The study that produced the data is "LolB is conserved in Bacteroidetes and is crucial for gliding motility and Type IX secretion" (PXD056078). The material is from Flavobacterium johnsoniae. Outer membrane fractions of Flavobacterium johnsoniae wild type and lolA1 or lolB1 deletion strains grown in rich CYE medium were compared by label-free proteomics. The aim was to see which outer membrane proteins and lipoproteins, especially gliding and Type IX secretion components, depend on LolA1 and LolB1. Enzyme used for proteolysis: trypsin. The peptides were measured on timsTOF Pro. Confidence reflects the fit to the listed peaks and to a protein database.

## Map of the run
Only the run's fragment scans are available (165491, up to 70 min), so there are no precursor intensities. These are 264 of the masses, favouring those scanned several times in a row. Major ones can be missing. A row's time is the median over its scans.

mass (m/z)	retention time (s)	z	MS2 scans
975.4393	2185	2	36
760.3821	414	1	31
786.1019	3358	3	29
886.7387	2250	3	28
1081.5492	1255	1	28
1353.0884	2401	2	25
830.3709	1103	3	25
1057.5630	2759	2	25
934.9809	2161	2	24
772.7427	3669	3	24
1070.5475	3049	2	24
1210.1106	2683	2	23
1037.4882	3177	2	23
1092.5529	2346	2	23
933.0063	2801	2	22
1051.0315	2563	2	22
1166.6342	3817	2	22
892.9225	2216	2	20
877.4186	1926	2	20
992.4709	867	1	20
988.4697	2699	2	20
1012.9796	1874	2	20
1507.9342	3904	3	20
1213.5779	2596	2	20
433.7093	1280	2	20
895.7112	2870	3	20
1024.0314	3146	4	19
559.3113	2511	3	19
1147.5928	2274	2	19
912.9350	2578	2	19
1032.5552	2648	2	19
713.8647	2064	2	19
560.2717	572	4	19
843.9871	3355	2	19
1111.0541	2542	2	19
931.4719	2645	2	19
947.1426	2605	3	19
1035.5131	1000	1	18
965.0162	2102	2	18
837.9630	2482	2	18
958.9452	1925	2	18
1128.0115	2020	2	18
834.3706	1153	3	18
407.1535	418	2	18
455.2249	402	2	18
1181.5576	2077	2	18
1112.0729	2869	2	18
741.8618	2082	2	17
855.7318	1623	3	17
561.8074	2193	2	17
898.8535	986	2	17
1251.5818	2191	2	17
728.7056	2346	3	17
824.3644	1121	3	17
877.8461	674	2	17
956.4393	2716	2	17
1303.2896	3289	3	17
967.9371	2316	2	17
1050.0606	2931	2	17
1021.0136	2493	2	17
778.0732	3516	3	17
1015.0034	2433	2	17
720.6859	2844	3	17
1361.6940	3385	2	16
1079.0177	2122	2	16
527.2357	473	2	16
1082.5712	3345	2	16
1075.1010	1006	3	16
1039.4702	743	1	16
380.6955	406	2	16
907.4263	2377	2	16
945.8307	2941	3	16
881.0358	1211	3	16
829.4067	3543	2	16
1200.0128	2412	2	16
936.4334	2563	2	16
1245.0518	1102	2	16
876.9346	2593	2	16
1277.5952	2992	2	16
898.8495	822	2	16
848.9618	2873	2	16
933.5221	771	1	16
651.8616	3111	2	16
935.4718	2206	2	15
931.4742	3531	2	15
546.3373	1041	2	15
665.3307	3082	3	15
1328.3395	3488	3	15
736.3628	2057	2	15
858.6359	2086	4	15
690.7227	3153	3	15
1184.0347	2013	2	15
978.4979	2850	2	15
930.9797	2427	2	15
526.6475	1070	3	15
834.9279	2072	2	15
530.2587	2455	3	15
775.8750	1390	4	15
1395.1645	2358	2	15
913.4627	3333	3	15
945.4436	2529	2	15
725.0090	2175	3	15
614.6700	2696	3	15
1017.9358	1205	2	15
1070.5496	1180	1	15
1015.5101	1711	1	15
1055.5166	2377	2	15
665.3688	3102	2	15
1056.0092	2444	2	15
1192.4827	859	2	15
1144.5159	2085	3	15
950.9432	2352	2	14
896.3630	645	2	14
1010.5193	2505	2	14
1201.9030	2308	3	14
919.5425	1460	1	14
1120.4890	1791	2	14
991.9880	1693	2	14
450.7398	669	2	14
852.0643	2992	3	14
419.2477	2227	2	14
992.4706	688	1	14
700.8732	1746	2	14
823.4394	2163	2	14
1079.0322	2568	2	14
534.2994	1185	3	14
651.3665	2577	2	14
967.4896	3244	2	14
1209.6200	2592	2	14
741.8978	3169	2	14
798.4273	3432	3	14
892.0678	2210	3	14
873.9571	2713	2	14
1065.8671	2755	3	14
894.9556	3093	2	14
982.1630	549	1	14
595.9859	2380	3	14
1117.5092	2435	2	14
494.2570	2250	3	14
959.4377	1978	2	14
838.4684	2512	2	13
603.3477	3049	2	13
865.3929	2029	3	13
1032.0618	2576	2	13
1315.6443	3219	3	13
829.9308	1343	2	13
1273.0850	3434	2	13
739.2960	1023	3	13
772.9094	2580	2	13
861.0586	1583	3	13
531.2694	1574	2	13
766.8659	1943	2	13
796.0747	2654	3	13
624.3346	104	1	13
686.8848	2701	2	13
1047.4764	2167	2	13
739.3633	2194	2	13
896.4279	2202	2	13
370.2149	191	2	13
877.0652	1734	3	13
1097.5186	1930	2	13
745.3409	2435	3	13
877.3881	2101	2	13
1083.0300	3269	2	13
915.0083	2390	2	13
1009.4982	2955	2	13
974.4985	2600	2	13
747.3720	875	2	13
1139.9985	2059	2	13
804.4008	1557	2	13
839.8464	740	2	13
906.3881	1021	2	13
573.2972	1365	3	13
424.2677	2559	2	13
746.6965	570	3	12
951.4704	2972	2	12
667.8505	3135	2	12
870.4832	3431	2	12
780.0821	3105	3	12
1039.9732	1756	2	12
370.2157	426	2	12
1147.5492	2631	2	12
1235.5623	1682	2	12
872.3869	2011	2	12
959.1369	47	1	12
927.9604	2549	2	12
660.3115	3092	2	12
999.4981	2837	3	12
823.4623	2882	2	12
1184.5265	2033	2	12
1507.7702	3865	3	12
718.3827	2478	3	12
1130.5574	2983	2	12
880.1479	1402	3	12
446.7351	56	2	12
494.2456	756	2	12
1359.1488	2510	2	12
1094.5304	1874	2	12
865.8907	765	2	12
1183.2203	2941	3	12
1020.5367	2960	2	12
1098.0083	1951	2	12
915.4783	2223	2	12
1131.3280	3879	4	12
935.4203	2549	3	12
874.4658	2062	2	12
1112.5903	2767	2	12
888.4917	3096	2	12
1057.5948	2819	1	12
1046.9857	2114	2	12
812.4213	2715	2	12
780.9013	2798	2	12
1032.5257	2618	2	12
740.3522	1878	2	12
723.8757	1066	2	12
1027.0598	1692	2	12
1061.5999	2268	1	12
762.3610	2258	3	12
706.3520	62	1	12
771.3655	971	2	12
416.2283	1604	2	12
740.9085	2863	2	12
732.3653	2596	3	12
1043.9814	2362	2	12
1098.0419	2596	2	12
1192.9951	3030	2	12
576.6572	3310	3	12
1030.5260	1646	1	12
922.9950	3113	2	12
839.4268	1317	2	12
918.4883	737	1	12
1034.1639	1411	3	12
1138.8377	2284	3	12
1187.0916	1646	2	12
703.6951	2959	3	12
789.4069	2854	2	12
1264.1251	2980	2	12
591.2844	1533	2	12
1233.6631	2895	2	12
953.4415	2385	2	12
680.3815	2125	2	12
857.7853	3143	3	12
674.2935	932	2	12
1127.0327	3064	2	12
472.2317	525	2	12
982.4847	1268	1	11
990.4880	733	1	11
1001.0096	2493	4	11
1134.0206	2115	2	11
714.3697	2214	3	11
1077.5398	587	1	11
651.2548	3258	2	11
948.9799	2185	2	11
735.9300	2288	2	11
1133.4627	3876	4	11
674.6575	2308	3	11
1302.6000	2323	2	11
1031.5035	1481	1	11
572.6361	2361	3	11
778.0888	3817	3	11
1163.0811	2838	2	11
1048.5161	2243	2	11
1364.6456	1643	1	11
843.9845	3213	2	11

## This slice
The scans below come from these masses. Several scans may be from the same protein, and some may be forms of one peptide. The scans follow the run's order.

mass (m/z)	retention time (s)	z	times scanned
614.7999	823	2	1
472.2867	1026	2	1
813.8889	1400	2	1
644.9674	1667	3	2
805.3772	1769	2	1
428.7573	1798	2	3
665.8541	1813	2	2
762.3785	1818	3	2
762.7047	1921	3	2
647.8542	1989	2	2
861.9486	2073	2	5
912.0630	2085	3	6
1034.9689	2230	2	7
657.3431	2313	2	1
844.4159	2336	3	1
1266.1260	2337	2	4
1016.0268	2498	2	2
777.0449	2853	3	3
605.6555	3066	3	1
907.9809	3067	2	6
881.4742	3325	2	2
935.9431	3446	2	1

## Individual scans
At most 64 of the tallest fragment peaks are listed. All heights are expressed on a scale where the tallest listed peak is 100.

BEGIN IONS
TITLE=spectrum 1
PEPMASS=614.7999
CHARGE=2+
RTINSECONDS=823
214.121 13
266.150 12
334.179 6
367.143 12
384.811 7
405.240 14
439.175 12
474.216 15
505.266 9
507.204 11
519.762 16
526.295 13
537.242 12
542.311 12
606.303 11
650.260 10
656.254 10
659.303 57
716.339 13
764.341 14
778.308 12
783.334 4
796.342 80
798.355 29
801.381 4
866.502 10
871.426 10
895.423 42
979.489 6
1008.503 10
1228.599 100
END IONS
Peptide candidates: {"GYIVHNDAPDK": "90%"}
Protein: Glycoside hydrolase 43 family protein (BKM63_21540, A0A1J7CK18)
Ion assignments:
334.179  b3
659.303  y6
895.423  y8
1008.503  y9
1228.599  p

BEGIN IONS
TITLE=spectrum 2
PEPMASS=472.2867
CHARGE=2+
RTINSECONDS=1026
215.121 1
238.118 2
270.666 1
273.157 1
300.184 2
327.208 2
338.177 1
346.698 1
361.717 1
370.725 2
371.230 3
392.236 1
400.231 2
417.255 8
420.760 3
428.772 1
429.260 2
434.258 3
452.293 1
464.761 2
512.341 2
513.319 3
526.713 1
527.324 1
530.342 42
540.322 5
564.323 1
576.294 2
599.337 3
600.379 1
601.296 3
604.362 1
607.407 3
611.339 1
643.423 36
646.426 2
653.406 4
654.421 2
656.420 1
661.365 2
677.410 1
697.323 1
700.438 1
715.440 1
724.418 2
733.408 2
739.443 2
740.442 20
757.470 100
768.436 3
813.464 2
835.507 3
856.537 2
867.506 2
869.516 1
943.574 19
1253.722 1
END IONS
Peptide candidates: {"SVNILNKR": "99%"}
Protein: SsrA-binding protein (smpB, A5FEB8)
Ion assignments:
273.157  a3
370.725  y6-NH3 2+
400.231  y3-NH3
417.255  y3
428.772  y7 2+
513.319  y4-NH3
527.324  b5
530.342  y4
643.423  y5
740.442  y6-NH3
757.470  y6
856.537  y7
943.574  p

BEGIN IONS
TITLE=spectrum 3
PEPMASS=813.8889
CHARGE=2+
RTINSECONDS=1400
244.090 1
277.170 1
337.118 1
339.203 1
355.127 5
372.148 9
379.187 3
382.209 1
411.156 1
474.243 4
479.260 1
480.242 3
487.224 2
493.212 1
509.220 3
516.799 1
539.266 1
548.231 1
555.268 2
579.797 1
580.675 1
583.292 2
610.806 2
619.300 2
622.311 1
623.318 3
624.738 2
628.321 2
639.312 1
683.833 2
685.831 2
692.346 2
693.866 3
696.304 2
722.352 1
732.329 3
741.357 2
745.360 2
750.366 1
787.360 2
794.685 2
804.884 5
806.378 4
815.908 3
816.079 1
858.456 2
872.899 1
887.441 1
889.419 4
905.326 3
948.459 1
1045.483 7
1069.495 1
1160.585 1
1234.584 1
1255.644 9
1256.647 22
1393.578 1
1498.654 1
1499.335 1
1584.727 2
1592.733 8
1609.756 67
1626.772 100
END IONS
Peptide candidates: {"QDQPLGTGHAIMC[Carbamidomethyl]AK": "99%"}
Protein: Nucleotidyl transferase (Fjoh_1064, A5FL23)
Ion assignments:
244.090  b2
355.127  b3-NH3
372.148  b3
509.220  y4
579.797  y11 2+
622.311  y5
628.321  y12 2+
639.312  b6
683.833  y13-NH3 2+
692.346  y13 2+
696.304  b13-H2O 2+
722.352  b7-H2O
732.329  b14-NH3 2+
741.357  y14-NH3 2+
804.884  p-H2O 2+
1045.483  y10
1255.644  y12
1626.772  p

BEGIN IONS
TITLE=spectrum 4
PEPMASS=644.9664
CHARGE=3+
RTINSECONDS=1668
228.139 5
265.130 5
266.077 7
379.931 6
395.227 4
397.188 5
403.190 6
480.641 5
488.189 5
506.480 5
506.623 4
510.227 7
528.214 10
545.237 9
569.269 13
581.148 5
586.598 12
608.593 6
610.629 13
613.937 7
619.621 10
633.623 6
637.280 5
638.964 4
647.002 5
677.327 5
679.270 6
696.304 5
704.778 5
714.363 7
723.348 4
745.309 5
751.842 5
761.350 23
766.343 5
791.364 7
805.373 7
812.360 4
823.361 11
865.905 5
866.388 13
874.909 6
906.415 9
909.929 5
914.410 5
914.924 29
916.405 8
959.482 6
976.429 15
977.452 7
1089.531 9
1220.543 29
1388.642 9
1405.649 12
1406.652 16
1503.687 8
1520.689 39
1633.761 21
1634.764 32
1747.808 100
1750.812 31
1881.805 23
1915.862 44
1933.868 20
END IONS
Peptide candidates: {"NANLDNAMIGNHVSYDGK": "90%"}
Protein: Nucleotidyl transferase (Fjoh_1064, A5FL23)
Ion assignments:
403.190  y7 2+
510.227  b5-H2O
638.964  p-H2O 3+
696.304  b7-NH3
751.842  y14-H2O 2+
805.373  y7
865.905  y16-NH3 2+
909.929  y17 2+
976.429  y9
1089.531  y10
1388.642  y13-NH3
1405.649  y13
1406.652  y13 isotope
1520.689  y14
1633.761  y15
1634.764  y15 isotope
1747.808  y16

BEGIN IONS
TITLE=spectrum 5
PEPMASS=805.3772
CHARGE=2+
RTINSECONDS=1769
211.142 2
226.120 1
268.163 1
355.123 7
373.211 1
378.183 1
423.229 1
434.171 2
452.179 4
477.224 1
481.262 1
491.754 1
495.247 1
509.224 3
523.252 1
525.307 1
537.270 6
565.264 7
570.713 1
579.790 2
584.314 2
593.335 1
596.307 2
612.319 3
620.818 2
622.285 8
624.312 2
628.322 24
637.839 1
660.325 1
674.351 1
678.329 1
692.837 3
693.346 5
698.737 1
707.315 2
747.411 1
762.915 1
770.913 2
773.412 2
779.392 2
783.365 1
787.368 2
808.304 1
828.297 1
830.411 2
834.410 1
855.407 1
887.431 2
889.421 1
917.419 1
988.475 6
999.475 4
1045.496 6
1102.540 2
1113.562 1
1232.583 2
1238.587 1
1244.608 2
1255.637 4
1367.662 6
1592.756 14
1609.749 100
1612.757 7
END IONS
Relative to scan 3, the neutral mass is about 17.02 Da lighter. The peaks in common include scan 3's y4, y10, y11 2+, y12 and y12 2+. Moved by the same mass: scan 3's b3 to 355.123, b6 to 622.285.
Peptide candidates: {"[Gln->pyro-Glu]-QDQPLGTGHAIMC[Carbamidomethyl]AK": "99%"}
Protein: Nucleotidyl transferase (Fjoh_1064, A5FL23)
Ion assignments:
355.123  b3
378.183  y3
434.171  b4-H2O
452.179  b4
509.224  y4
523.252  y10 2+
537.270  a5
565.264  b5
579.790  y11 2+
622.285  b6
628.322  y12 2+
693.346  y6
830.411  y7
887.431  y8
889.421  a9
917.419  b9
988.475  y9
1045.496  y10
1232.583  b12
1255.637  y12
1609.749  p
Likely co-fragmented peptide: GPNVMLGYYKDPEK, charge 2, m/z 805.90; its peaks: y3 373.211, b6 612.319, y6 779.392, b11 1238.587

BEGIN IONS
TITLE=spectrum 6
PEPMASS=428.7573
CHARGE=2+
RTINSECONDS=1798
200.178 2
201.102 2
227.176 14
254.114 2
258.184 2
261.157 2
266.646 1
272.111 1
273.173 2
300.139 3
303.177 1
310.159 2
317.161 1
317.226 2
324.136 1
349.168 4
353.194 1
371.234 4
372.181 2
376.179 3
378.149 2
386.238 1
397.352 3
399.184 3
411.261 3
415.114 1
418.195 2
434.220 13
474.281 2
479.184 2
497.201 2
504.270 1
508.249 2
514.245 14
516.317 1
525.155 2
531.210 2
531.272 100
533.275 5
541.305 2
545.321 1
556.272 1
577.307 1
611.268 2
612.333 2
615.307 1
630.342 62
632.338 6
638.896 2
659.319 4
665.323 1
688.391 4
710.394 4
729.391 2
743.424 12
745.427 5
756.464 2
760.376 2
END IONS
Peptide candidates: {"IIVPMAGR": "99%"}
Protein: Nucleotidyl transferase (Fjoh_1064, A5FL23)
Ion assignments:
227.176  b2
300.139  int PMA
303.177  y3
434.220  y4
514.245  y5-NH3
531.272  y5
630.342  y6
743.424  y7

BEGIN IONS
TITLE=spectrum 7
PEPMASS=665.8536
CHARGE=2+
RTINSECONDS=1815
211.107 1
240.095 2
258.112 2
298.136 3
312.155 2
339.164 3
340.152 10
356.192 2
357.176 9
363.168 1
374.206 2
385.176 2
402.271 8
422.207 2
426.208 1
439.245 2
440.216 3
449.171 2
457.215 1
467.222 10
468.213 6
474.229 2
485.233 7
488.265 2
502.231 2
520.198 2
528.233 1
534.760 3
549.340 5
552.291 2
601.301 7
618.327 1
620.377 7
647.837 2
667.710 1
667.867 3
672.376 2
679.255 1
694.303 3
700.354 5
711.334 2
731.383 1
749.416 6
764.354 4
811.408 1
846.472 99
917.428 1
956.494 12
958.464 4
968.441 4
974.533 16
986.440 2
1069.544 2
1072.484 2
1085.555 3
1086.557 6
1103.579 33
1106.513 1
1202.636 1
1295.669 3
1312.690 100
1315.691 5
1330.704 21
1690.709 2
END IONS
Peptide candidates: {"QVEQPEAFGVVK": "99%"}
Protein: Nucleotidyl transferase (Fjoh_1064, A5FL23)
Ion assignments:
211.107  b2-NH3
339.164  b3-H2O
340.152  b3-NH3
357.176  b3
402.271  y4
467.222  b4-H2O
468.213  b4-NH3
485.233  b4
502.231  int PEAFG
549.340  y5
552.291  y10 2+
601.301  int PEAFGV
620.377  y6
694.303  b6-NH3
711.334  b6
749.416  y7
764.354  b7-H2O
846.472  y8
968.441  b9-H2O
974.533  y9
1085.555  y10-H2O
1086.557  y10-NH3
1103.579  y10
1202.636  y11
1330.704  p

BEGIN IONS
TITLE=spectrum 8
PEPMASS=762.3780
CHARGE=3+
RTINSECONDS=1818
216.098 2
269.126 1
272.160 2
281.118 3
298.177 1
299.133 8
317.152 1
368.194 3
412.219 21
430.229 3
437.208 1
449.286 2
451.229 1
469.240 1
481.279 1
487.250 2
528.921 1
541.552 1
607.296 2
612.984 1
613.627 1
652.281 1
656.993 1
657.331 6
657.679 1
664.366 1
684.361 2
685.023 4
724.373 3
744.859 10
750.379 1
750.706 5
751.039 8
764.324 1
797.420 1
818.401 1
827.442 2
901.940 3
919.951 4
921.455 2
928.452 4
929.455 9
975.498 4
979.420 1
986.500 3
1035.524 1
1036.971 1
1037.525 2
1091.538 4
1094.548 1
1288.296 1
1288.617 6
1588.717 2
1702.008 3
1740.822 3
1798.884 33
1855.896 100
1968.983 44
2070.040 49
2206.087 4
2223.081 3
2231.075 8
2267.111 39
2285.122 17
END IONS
Peptide candidates: {"NTTIGPNVSIGNGC[Carbamidomethyl]HVTDSTIK": "90%"}
Protein: Nucleotidyl transferase (Fjoh_1064, A5FL23)
Ion assignments:
216.098  b2
269.126  int GPN
272.160  int TIG
299.133  b3-H2O
368.194  int GPNV
412.219  b4-H2O
430.229  b4
469.240  b5-H2O
487.250  b5
607.296  y11-H2O 2+
744.859  y14 2+
797.420  b8
919.951  y18-NH3 2+
928.452  y18 2+
1035.524  y20 2+
1037.525  b11-NH3
1288.617  y12
1798.884  y17
1855.896  y18
1968.983  y19
2070.040  y20
2285.122  p

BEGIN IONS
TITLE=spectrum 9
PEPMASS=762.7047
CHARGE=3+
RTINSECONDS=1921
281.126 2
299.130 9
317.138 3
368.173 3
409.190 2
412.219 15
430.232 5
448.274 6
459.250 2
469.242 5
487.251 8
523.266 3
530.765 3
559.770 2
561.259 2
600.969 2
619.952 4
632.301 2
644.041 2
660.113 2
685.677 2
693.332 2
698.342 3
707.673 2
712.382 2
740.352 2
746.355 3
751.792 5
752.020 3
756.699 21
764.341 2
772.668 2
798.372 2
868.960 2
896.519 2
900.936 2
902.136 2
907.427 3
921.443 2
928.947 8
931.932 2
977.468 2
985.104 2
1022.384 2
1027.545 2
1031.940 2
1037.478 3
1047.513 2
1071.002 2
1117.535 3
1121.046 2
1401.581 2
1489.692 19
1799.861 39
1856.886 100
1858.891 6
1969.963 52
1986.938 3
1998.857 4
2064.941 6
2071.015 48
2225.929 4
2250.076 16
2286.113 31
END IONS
Against scan 8, this peptide measures about 0.98 Da heavier. Recurring here: scan 8's b4 and b5. Shifted by that mass, divided by the ion's charge: that scan's y17 to 1799.861, y18 to 1856.886, y18 2+ to 928.947, y19 to 1969.963, y20 to 2071.015.
Peptide candidates: {"NTTIGPNVSIGN[Deamidated]GC[Carbamidomethyl]HVTDSTIK": "75%"}
Protein: Nucleotidyl transferase (Fjoh_1064, A5FL23), if the peptide is right
Ion assignments:
299.130  b3-H2O
412.219  b4-H2O
430.232  b4
448.274  y4
469.242  b5-H2O
487.251  b5
530.765  y9 2+
693.332  y13-NH3 2+
698.342  b7
756.699  p-H2O 3+
928.947  y18 2+
1117.535  y10
1489.692  y14
1799.861  y17
1856.886  y18
1969.963  y19
2071.015  y20
2286.113  p

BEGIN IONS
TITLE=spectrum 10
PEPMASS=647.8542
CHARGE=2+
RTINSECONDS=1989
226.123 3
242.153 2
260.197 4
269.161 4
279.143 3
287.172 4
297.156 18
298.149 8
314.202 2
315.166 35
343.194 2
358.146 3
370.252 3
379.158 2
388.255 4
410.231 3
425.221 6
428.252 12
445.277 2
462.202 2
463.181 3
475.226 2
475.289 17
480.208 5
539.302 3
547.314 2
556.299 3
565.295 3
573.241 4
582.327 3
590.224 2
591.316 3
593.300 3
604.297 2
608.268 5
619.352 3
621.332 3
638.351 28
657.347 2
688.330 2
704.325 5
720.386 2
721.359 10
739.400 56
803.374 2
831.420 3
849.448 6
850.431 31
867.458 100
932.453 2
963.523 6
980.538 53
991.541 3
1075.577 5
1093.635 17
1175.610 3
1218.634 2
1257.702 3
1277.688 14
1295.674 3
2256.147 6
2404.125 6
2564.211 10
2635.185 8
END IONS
Peptide candidates: {"NSLIQTYSQIK": "99%"}
Protein: Nucleotidyl transferase (Fjoh_1064, A5FL23)
Ion assignments:
260.197  y2
287.172  a3
297.156  b3-H2O
315.166  b3
388.255  y3
425.221  y7-H2O 2+
428.252  b4
475.289  y4
480.208  int QTYS
547.314  y9 2+
556.299  b5
582.327  y10-NH3 2+
621.332  y5-NH3
638.351  y5
657.347  b6
739.400  y6
849.448  y7-H2O
850.431  y7-NH3
867.458  y7
963.523  y8-NH3
980.538  y8
1093.635  y9

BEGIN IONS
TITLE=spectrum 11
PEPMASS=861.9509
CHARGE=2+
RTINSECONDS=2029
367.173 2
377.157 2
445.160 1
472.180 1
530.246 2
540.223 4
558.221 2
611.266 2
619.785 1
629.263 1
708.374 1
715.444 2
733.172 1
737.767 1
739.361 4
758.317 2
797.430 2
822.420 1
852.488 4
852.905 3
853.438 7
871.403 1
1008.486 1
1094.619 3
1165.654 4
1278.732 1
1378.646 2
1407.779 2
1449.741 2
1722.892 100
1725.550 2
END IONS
Peptide candidates: {"EGEELAELHEQIVVK": "99%"}
Protein: Probable transaldolase (tal, A0A1M5ICD8)
Ion assignments:
445.160  b4
540.223  b5-H2O
611.266  b6-H2O
715.444  y6
739.361  b13 2+
758.317  b7
797.430  y14 2+
852.488  y7
853.438  p-NH3 2+
871.403  b8
1094.619  y9
1165.654  y10
1278.732  y11
1378.646  b12
1407.779  y12
1722.892  p

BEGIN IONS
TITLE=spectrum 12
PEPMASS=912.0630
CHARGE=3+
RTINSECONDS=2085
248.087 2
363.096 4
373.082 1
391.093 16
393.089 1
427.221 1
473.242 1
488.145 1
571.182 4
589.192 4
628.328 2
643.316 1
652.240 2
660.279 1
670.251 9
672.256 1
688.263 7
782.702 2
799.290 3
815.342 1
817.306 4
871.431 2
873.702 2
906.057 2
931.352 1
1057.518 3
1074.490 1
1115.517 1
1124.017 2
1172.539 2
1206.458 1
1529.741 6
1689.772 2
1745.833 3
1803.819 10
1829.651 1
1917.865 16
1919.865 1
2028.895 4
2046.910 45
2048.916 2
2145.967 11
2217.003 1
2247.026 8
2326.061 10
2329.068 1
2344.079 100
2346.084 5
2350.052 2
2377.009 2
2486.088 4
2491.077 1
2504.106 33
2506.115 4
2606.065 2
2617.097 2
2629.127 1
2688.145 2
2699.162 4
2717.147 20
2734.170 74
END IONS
Peptide candidates: unidentified

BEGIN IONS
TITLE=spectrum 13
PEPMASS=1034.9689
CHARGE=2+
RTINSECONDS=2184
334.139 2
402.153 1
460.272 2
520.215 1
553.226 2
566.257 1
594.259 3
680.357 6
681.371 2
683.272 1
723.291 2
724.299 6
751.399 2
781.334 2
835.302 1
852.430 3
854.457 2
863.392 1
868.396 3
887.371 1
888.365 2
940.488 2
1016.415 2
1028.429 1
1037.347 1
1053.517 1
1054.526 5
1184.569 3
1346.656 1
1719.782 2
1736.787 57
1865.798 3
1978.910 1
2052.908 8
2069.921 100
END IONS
Peptide candidates: no confident match
Seems to contain ions of: GFEPYEYENSTAGYELAK, charge 2, m/z 1034.46; its peaks: b3 334.139, b5 594.259, y6 680.357, y7 751.399, y10 1053.517

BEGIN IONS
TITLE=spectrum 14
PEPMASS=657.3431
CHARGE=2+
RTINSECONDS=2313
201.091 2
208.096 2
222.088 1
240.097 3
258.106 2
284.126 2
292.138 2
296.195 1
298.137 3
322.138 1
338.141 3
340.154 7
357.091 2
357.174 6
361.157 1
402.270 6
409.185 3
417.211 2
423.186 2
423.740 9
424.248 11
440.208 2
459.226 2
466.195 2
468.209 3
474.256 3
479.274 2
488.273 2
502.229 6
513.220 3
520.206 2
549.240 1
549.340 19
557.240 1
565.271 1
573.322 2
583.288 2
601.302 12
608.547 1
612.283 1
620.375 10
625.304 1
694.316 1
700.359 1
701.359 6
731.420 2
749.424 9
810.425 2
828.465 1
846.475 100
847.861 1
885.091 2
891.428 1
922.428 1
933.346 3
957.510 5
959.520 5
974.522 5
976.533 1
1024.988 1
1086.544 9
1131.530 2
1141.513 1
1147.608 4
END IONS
Relative to scan 7, this peptide measures about 17.02 Da lighter. Recurring here: that scan's y4, y5, y6, y7, y8 and y9. Moved by the same mass: that scan's b3 to 340.154, b4 to 468.209, b6 to 694.316.
Peptide candidates: {"[Gln->pyro-Glu]-QVEQPEAFGVVK": "99%"}
Protein: Nucleotidyl transferase (Fjoh_1064, A5FL23)
Ion assignments:
322.138  b3-H2O
340.154  b3
402.270  y4
423.740  y8 2+
468.209  b4
502.229  int PEAFG
549.340  y5
565.271  b5
601.302  int PEAFGV
620.375  y6
694.316  b6
731.420  y7-H2O
749.424  y7
828.465  y8-H2O
846.475  y8
957.510  y9-NH3
974.522  y9
1086.544  y10-NH3

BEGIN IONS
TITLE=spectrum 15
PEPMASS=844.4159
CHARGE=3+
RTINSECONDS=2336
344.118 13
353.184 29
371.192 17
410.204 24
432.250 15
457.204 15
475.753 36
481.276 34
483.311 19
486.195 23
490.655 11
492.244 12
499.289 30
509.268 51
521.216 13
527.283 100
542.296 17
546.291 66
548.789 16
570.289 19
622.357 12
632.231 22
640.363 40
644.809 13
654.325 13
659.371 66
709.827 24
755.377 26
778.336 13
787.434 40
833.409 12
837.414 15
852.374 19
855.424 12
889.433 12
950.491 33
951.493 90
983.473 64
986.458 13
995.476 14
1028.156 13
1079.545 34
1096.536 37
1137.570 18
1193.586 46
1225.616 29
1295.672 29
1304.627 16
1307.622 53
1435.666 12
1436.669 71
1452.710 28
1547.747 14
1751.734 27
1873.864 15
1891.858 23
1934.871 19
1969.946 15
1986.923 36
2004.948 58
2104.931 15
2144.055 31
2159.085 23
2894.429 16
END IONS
Peptide candidates: {"ELQGVLDNNIQNGGEYQINDGIK": "99%"}
Protein: Nucleotidyl transferase (Fjoh_1064, A5FL23)
Ion assignments:
344.118  int DNN
353.184  b3-H2O
371.192  b3
410.204  b4-H2O
432.250  y4
457.204  int LDNN
475.753  y8 2+
499.289  a5
509.268  b5-H2O
527.283  b5
546.291  y5
622.357  b6-H2O
640.363  b6
654.325  y12 2+
659.371  y6
709.827  y13-NH3 2+
787.434  y7
950.491  y8
983.473  b9
1079.545  y9
1193.586  y11
1307.622  y12
1435.666  y13
1452.710  b14
1873.864  y17-H2O
1891.858  y17
1986.923  y18-H2O
2004.948  y18
2144.055  y20-NH3

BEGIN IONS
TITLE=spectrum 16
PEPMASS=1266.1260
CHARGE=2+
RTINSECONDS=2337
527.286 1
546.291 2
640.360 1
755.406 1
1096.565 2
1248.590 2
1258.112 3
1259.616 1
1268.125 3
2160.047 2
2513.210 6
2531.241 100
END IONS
The same neutral mass as scan 15, at another charge and at about the same time. Shared peaks include scan 15's b5, b6 and y5.
Peptide candidates: {"ELQGVLDNNIQNGGEYQINDGIK": "60%"}
Protein: Nucleotidyl transferase (Fjoh_1064, A5FL23), if the peptide is right
Ion assignments:
527.286  b5
546.291  y5
640.360  b6
755.406  b7
1096.565  b10
2531.241  p

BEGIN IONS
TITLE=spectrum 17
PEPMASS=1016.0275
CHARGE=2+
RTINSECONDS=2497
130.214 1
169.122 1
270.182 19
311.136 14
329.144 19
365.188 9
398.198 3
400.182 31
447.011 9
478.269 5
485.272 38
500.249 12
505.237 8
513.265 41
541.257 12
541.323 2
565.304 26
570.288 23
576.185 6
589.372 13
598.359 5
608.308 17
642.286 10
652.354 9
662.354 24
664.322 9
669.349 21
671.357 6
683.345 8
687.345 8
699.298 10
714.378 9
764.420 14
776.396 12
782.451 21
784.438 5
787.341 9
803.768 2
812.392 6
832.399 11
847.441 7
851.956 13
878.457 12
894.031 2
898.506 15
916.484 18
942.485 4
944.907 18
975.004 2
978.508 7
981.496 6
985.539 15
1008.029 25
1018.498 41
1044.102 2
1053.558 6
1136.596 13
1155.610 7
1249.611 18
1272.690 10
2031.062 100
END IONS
Peptide candidates: {"EAQALGVLDGVTTNPSLM[Oxidation]AK": "98%"}
Protein: Probable transaldolase (tal, A0A1M5ICD8)
Ion assignments:
270.182  int LGV
311.136  b3-H2O
329.144  b3
365.188  y3
400.182  b4
478.269  y4
485.272  a5
513.265  b5
565.304  y5
570.288  b6
598.359  y6-CH4SO
662.354  y6
669.349  b7
776.396  y7
851.956  y17 2+
1053.558  b11
1136.596  b12-H2O
1249.611  y12

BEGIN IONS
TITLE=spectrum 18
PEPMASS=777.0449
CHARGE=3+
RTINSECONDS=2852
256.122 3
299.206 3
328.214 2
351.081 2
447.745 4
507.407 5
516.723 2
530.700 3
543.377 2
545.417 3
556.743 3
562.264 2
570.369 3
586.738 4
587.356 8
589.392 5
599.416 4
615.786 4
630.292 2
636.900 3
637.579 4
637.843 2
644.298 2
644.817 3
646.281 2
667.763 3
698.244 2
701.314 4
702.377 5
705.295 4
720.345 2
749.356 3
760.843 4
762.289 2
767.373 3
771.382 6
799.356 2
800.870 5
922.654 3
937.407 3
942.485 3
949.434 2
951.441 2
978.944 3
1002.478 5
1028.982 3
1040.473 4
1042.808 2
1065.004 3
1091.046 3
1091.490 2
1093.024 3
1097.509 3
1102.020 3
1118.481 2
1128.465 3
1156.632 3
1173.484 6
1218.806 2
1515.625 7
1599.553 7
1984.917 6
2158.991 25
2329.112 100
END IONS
Peptide candidates: unassigned

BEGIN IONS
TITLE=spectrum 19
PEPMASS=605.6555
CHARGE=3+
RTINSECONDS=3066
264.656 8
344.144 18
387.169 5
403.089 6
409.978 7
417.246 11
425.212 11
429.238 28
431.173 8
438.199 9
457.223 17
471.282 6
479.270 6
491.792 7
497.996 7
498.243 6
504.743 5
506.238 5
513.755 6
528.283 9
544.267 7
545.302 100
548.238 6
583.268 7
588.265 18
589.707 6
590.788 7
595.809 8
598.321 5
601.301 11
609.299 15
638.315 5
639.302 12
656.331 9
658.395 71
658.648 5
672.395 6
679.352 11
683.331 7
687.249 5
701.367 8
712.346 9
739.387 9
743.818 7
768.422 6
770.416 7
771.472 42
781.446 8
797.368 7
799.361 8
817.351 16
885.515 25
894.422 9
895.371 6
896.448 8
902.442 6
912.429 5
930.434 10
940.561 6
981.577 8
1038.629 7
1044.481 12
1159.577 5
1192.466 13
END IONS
Peptide candidates: {"LDDISTDGLNLIQEIR": "99%"}
Protein: Probable transaldolase (tal, A0A1M5ICD8)
Ion assignments:
344.144  b3
417.246  y3
431.173  int DDIS
457.223  b4
528.283  y4-NH3
544.267  b5
545.302  y4
658.395  y5
771.472  y6
799.361  b8-H2O
817.351  b8
885.515  y7
902.442  a9
912.429  b9-H2O
930.434  b9
981.577  y8-NH3
1044.481  b10

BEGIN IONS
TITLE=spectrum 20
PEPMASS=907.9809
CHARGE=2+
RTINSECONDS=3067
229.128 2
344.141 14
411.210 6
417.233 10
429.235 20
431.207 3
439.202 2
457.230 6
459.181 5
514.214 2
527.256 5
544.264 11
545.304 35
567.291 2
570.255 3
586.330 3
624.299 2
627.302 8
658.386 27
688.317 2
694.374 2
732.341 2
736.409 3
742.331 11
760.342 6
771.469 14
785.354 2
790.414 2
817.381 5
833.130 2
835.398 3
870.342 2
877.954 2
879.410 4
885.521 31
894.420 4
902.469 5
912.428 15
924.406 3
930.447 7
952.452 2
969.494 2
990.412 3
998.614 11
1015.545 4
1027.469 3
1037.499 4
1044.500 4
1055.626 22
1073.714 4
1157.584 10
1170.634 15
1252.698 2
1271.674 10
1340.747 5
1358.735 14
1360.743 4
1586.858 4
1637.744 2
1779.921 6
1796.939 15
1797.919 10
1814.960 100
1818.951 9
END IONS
The same neutral mass as scan 19, in a different charge state and at about the same time. Recurring here: scan 19's b4, b5, b9, b10, y4, y5, y6 and y7.
Peptide candidates: {"LDDISTDGLNLIQEIR": "99%"}
Protein: Probable transaldolase (tal, A0A1M5ICD8)
Ion assignments:
344.141  b3
429.235  a4
457.230  b4
544.264  b5
545.304  y4
627.302  b6-H2O
658.386  y5
732.341  a7
736.409  y13 2+
742.331  b7-H2O
760.342  b7
771.469  y6
885.521  y7
912.428  b9-H2O
930.447  b9
998.614  y8
1027.469  b10-NH3
1044.500  b10
1055.626  y9
1157.584  b11
1170.634  y10
1271.674  y11
1358.735  y12
1586.858  y14
1814.960  p

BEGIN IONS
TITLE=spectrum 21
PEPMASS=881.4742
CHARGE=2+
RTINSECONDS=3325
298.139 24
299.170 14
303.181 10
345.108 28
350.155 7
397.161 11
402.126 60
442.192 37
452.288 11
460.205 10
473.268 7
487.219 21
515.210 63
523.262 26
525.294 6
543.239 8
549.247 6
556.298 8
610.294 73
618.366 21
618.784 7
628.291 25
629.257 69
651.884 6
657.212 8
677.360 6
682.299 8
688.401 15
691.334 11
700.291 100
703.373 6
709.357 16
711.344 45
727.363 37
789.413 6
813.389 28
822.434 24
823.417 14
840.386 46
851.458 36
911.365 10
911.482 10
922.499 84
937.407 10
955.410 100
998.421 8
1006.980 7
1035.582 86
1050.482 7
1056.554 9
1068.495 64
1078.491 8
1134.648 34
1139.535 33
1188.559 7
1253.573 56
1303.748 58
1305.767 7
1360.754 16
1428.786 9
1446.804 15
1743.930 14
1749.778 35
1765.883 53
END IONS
Peptide candidates: {"DSLSGPAVIAYADTLIR": "90%"}
Protein: Nucleotidyl transferase (Fjoh_1064, A5FL23)
Ion assignments:
298.139  b3-H2O
442.192  b5-H2O
452.288  int PAVIA
460.205  b5
610.294  b7-H2O
628.291  b7
651.884  y12 2+
688.401  y6
709.357  b8-H2O
727.363  b8
822.434  b9-H2O
851.458  y7
911.482  b10
922.499  y8
1035.582  y9
1056.554  b11-H2O
1134.648  y10
1428.786  y14-H2O
1446.804  y14

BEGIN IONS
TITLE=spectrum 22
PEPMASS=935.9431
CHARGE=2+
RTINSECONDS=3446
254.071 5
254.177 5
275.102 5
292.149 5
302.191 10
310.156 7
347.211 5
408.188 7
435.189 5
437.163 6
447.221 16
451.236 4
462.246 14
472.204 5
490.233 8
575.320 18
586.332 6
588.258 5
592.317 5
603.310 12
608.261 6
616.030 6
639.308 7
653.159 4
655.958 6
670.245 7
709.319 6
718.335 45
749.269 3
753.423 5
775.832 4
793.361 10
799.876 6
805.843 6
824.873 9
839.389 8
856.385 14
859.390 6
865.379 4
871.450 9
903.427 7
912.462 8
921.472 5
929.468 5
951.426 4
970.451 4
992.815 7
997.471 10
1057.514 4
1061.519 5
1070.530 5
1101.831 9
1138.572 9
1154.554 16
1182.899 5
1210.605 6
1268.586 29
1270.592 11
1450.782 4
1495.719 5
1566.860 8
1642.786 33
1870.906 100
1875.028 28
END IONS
Peptide candidates: {"LDFGGIDPSIFFDENGK": "99%"}
Protein: Glycoside hydrolase 43 family protein (BKM63_21540, A0A1J7CK18)
Ion assignments:
447.221  y4
490.233  b5
575.320  a6
592.317  int PSIFF
603.310  b6
709.319  y6
718.335  b7
856.385  y7
1268.586  y11
1495.719  y14
1642.786  y15
1870.906  p

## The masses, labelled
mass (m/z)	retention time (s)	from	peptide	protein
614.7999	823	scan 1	GYIVHNDAPDK	Glycoside hydrolase 43 family protein (A0A1J7CK18)
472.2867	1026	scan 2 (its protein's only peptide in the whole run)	SVNILNKR	smpB (rests on one peptide)
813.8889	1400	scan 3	QDQPLGTGHAIMC[Carbamidomethyl]AK	Nucleotidyl transferase (A5FL23)
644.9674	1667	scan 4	NANLDNAMIGNHVSYDGK	Nucleotidyl transferase (A5FL23)
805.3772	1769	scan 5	[Gln->pyro-Glu]-QDQPLGTGHAIMC[Carbamidomethyl]AK	Nucleotidyl transferase (A5FL23)
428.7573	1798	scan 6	IIVPMAGR	Nucleotidyl transferase (A5FL23)
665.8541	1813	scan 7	QVEQPEAFGVVK	Nucleotidyl transferase (A5FL23)
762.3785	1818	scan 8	NTTIGPNVSIGNGC[Carbamidomethyl]HVTDSTIK	Nucleotidyl transferase (A5FL23)
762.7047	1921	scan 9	NTTIGPNVSIGN[Deamidated]GC[Carbamidomethyl]HVTDSTIK (uncertain)	Nucleotidyl transferase (A5FL23), if the peptide is right
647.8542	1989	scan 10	NSLIQTYSQIK	Nucleotidyl transferase (A5FL23)
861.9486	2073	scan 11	EGEELAELHEQIVVK	tal
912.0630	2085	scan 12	unassigned	-
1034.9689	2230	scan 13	unassigned	-
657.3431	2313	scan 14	[Gln->pyro-Glu]-QVEQPEAFGVVK	Nucleotidyl transferase (A5FL23)
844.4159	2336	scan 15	ELQGVLDNNIQNGGEYQINDGIK	Nucleotidyl transferase (A5FL23)
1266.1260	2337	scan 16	ELQGVLDNNIQNGGEYQINDGIK (uncertain)	Nucleotidyl transferase (A5FL23), if the peptide is right
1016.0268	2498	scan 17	EAQALGVLDGVTTNPSLM[Oxidation]AK	tal
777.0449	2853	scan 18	unassigned	-
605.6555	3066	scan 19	LDDISTDGLNLIQEIR	tal
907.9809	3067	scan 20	LDDISTDGLNLIQEIR	tal
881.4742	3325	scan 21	DSLSGPAVIAYADTLIR	Nucleotidyl transferase (A5FL23)
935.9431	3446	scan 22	LDFGGIDPSIFFDENGK	Glycoside hydrolase 43 family protein (A0A1J7CK18)

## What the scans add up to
- Scans 1 and 22: 2 peptides of Glycoside hydrolase 43 family protein (BKM63_21540, A0A1J7CK18). These scans cover residues 170-197 of its 572 residues.
- Scans 3, 4, 5, 6, 7, 8, 10, 14, 15 and 21: 8 peptides of Nucleotidyl transferase (Fjoh_1064, A5FL23). These scans cover residues 3-10, 86-117, 134-145, 183-205 and 275-325 of its 338 residues. Scans 9 and 16 may belong here too.
- Scans 11, 17, 19 and 20: 3 peptides of Probable transaldolase (tal, A0A1M5ICD8). These scans cover residues 15-34, 73-87 and 137-152 of its 218 residues.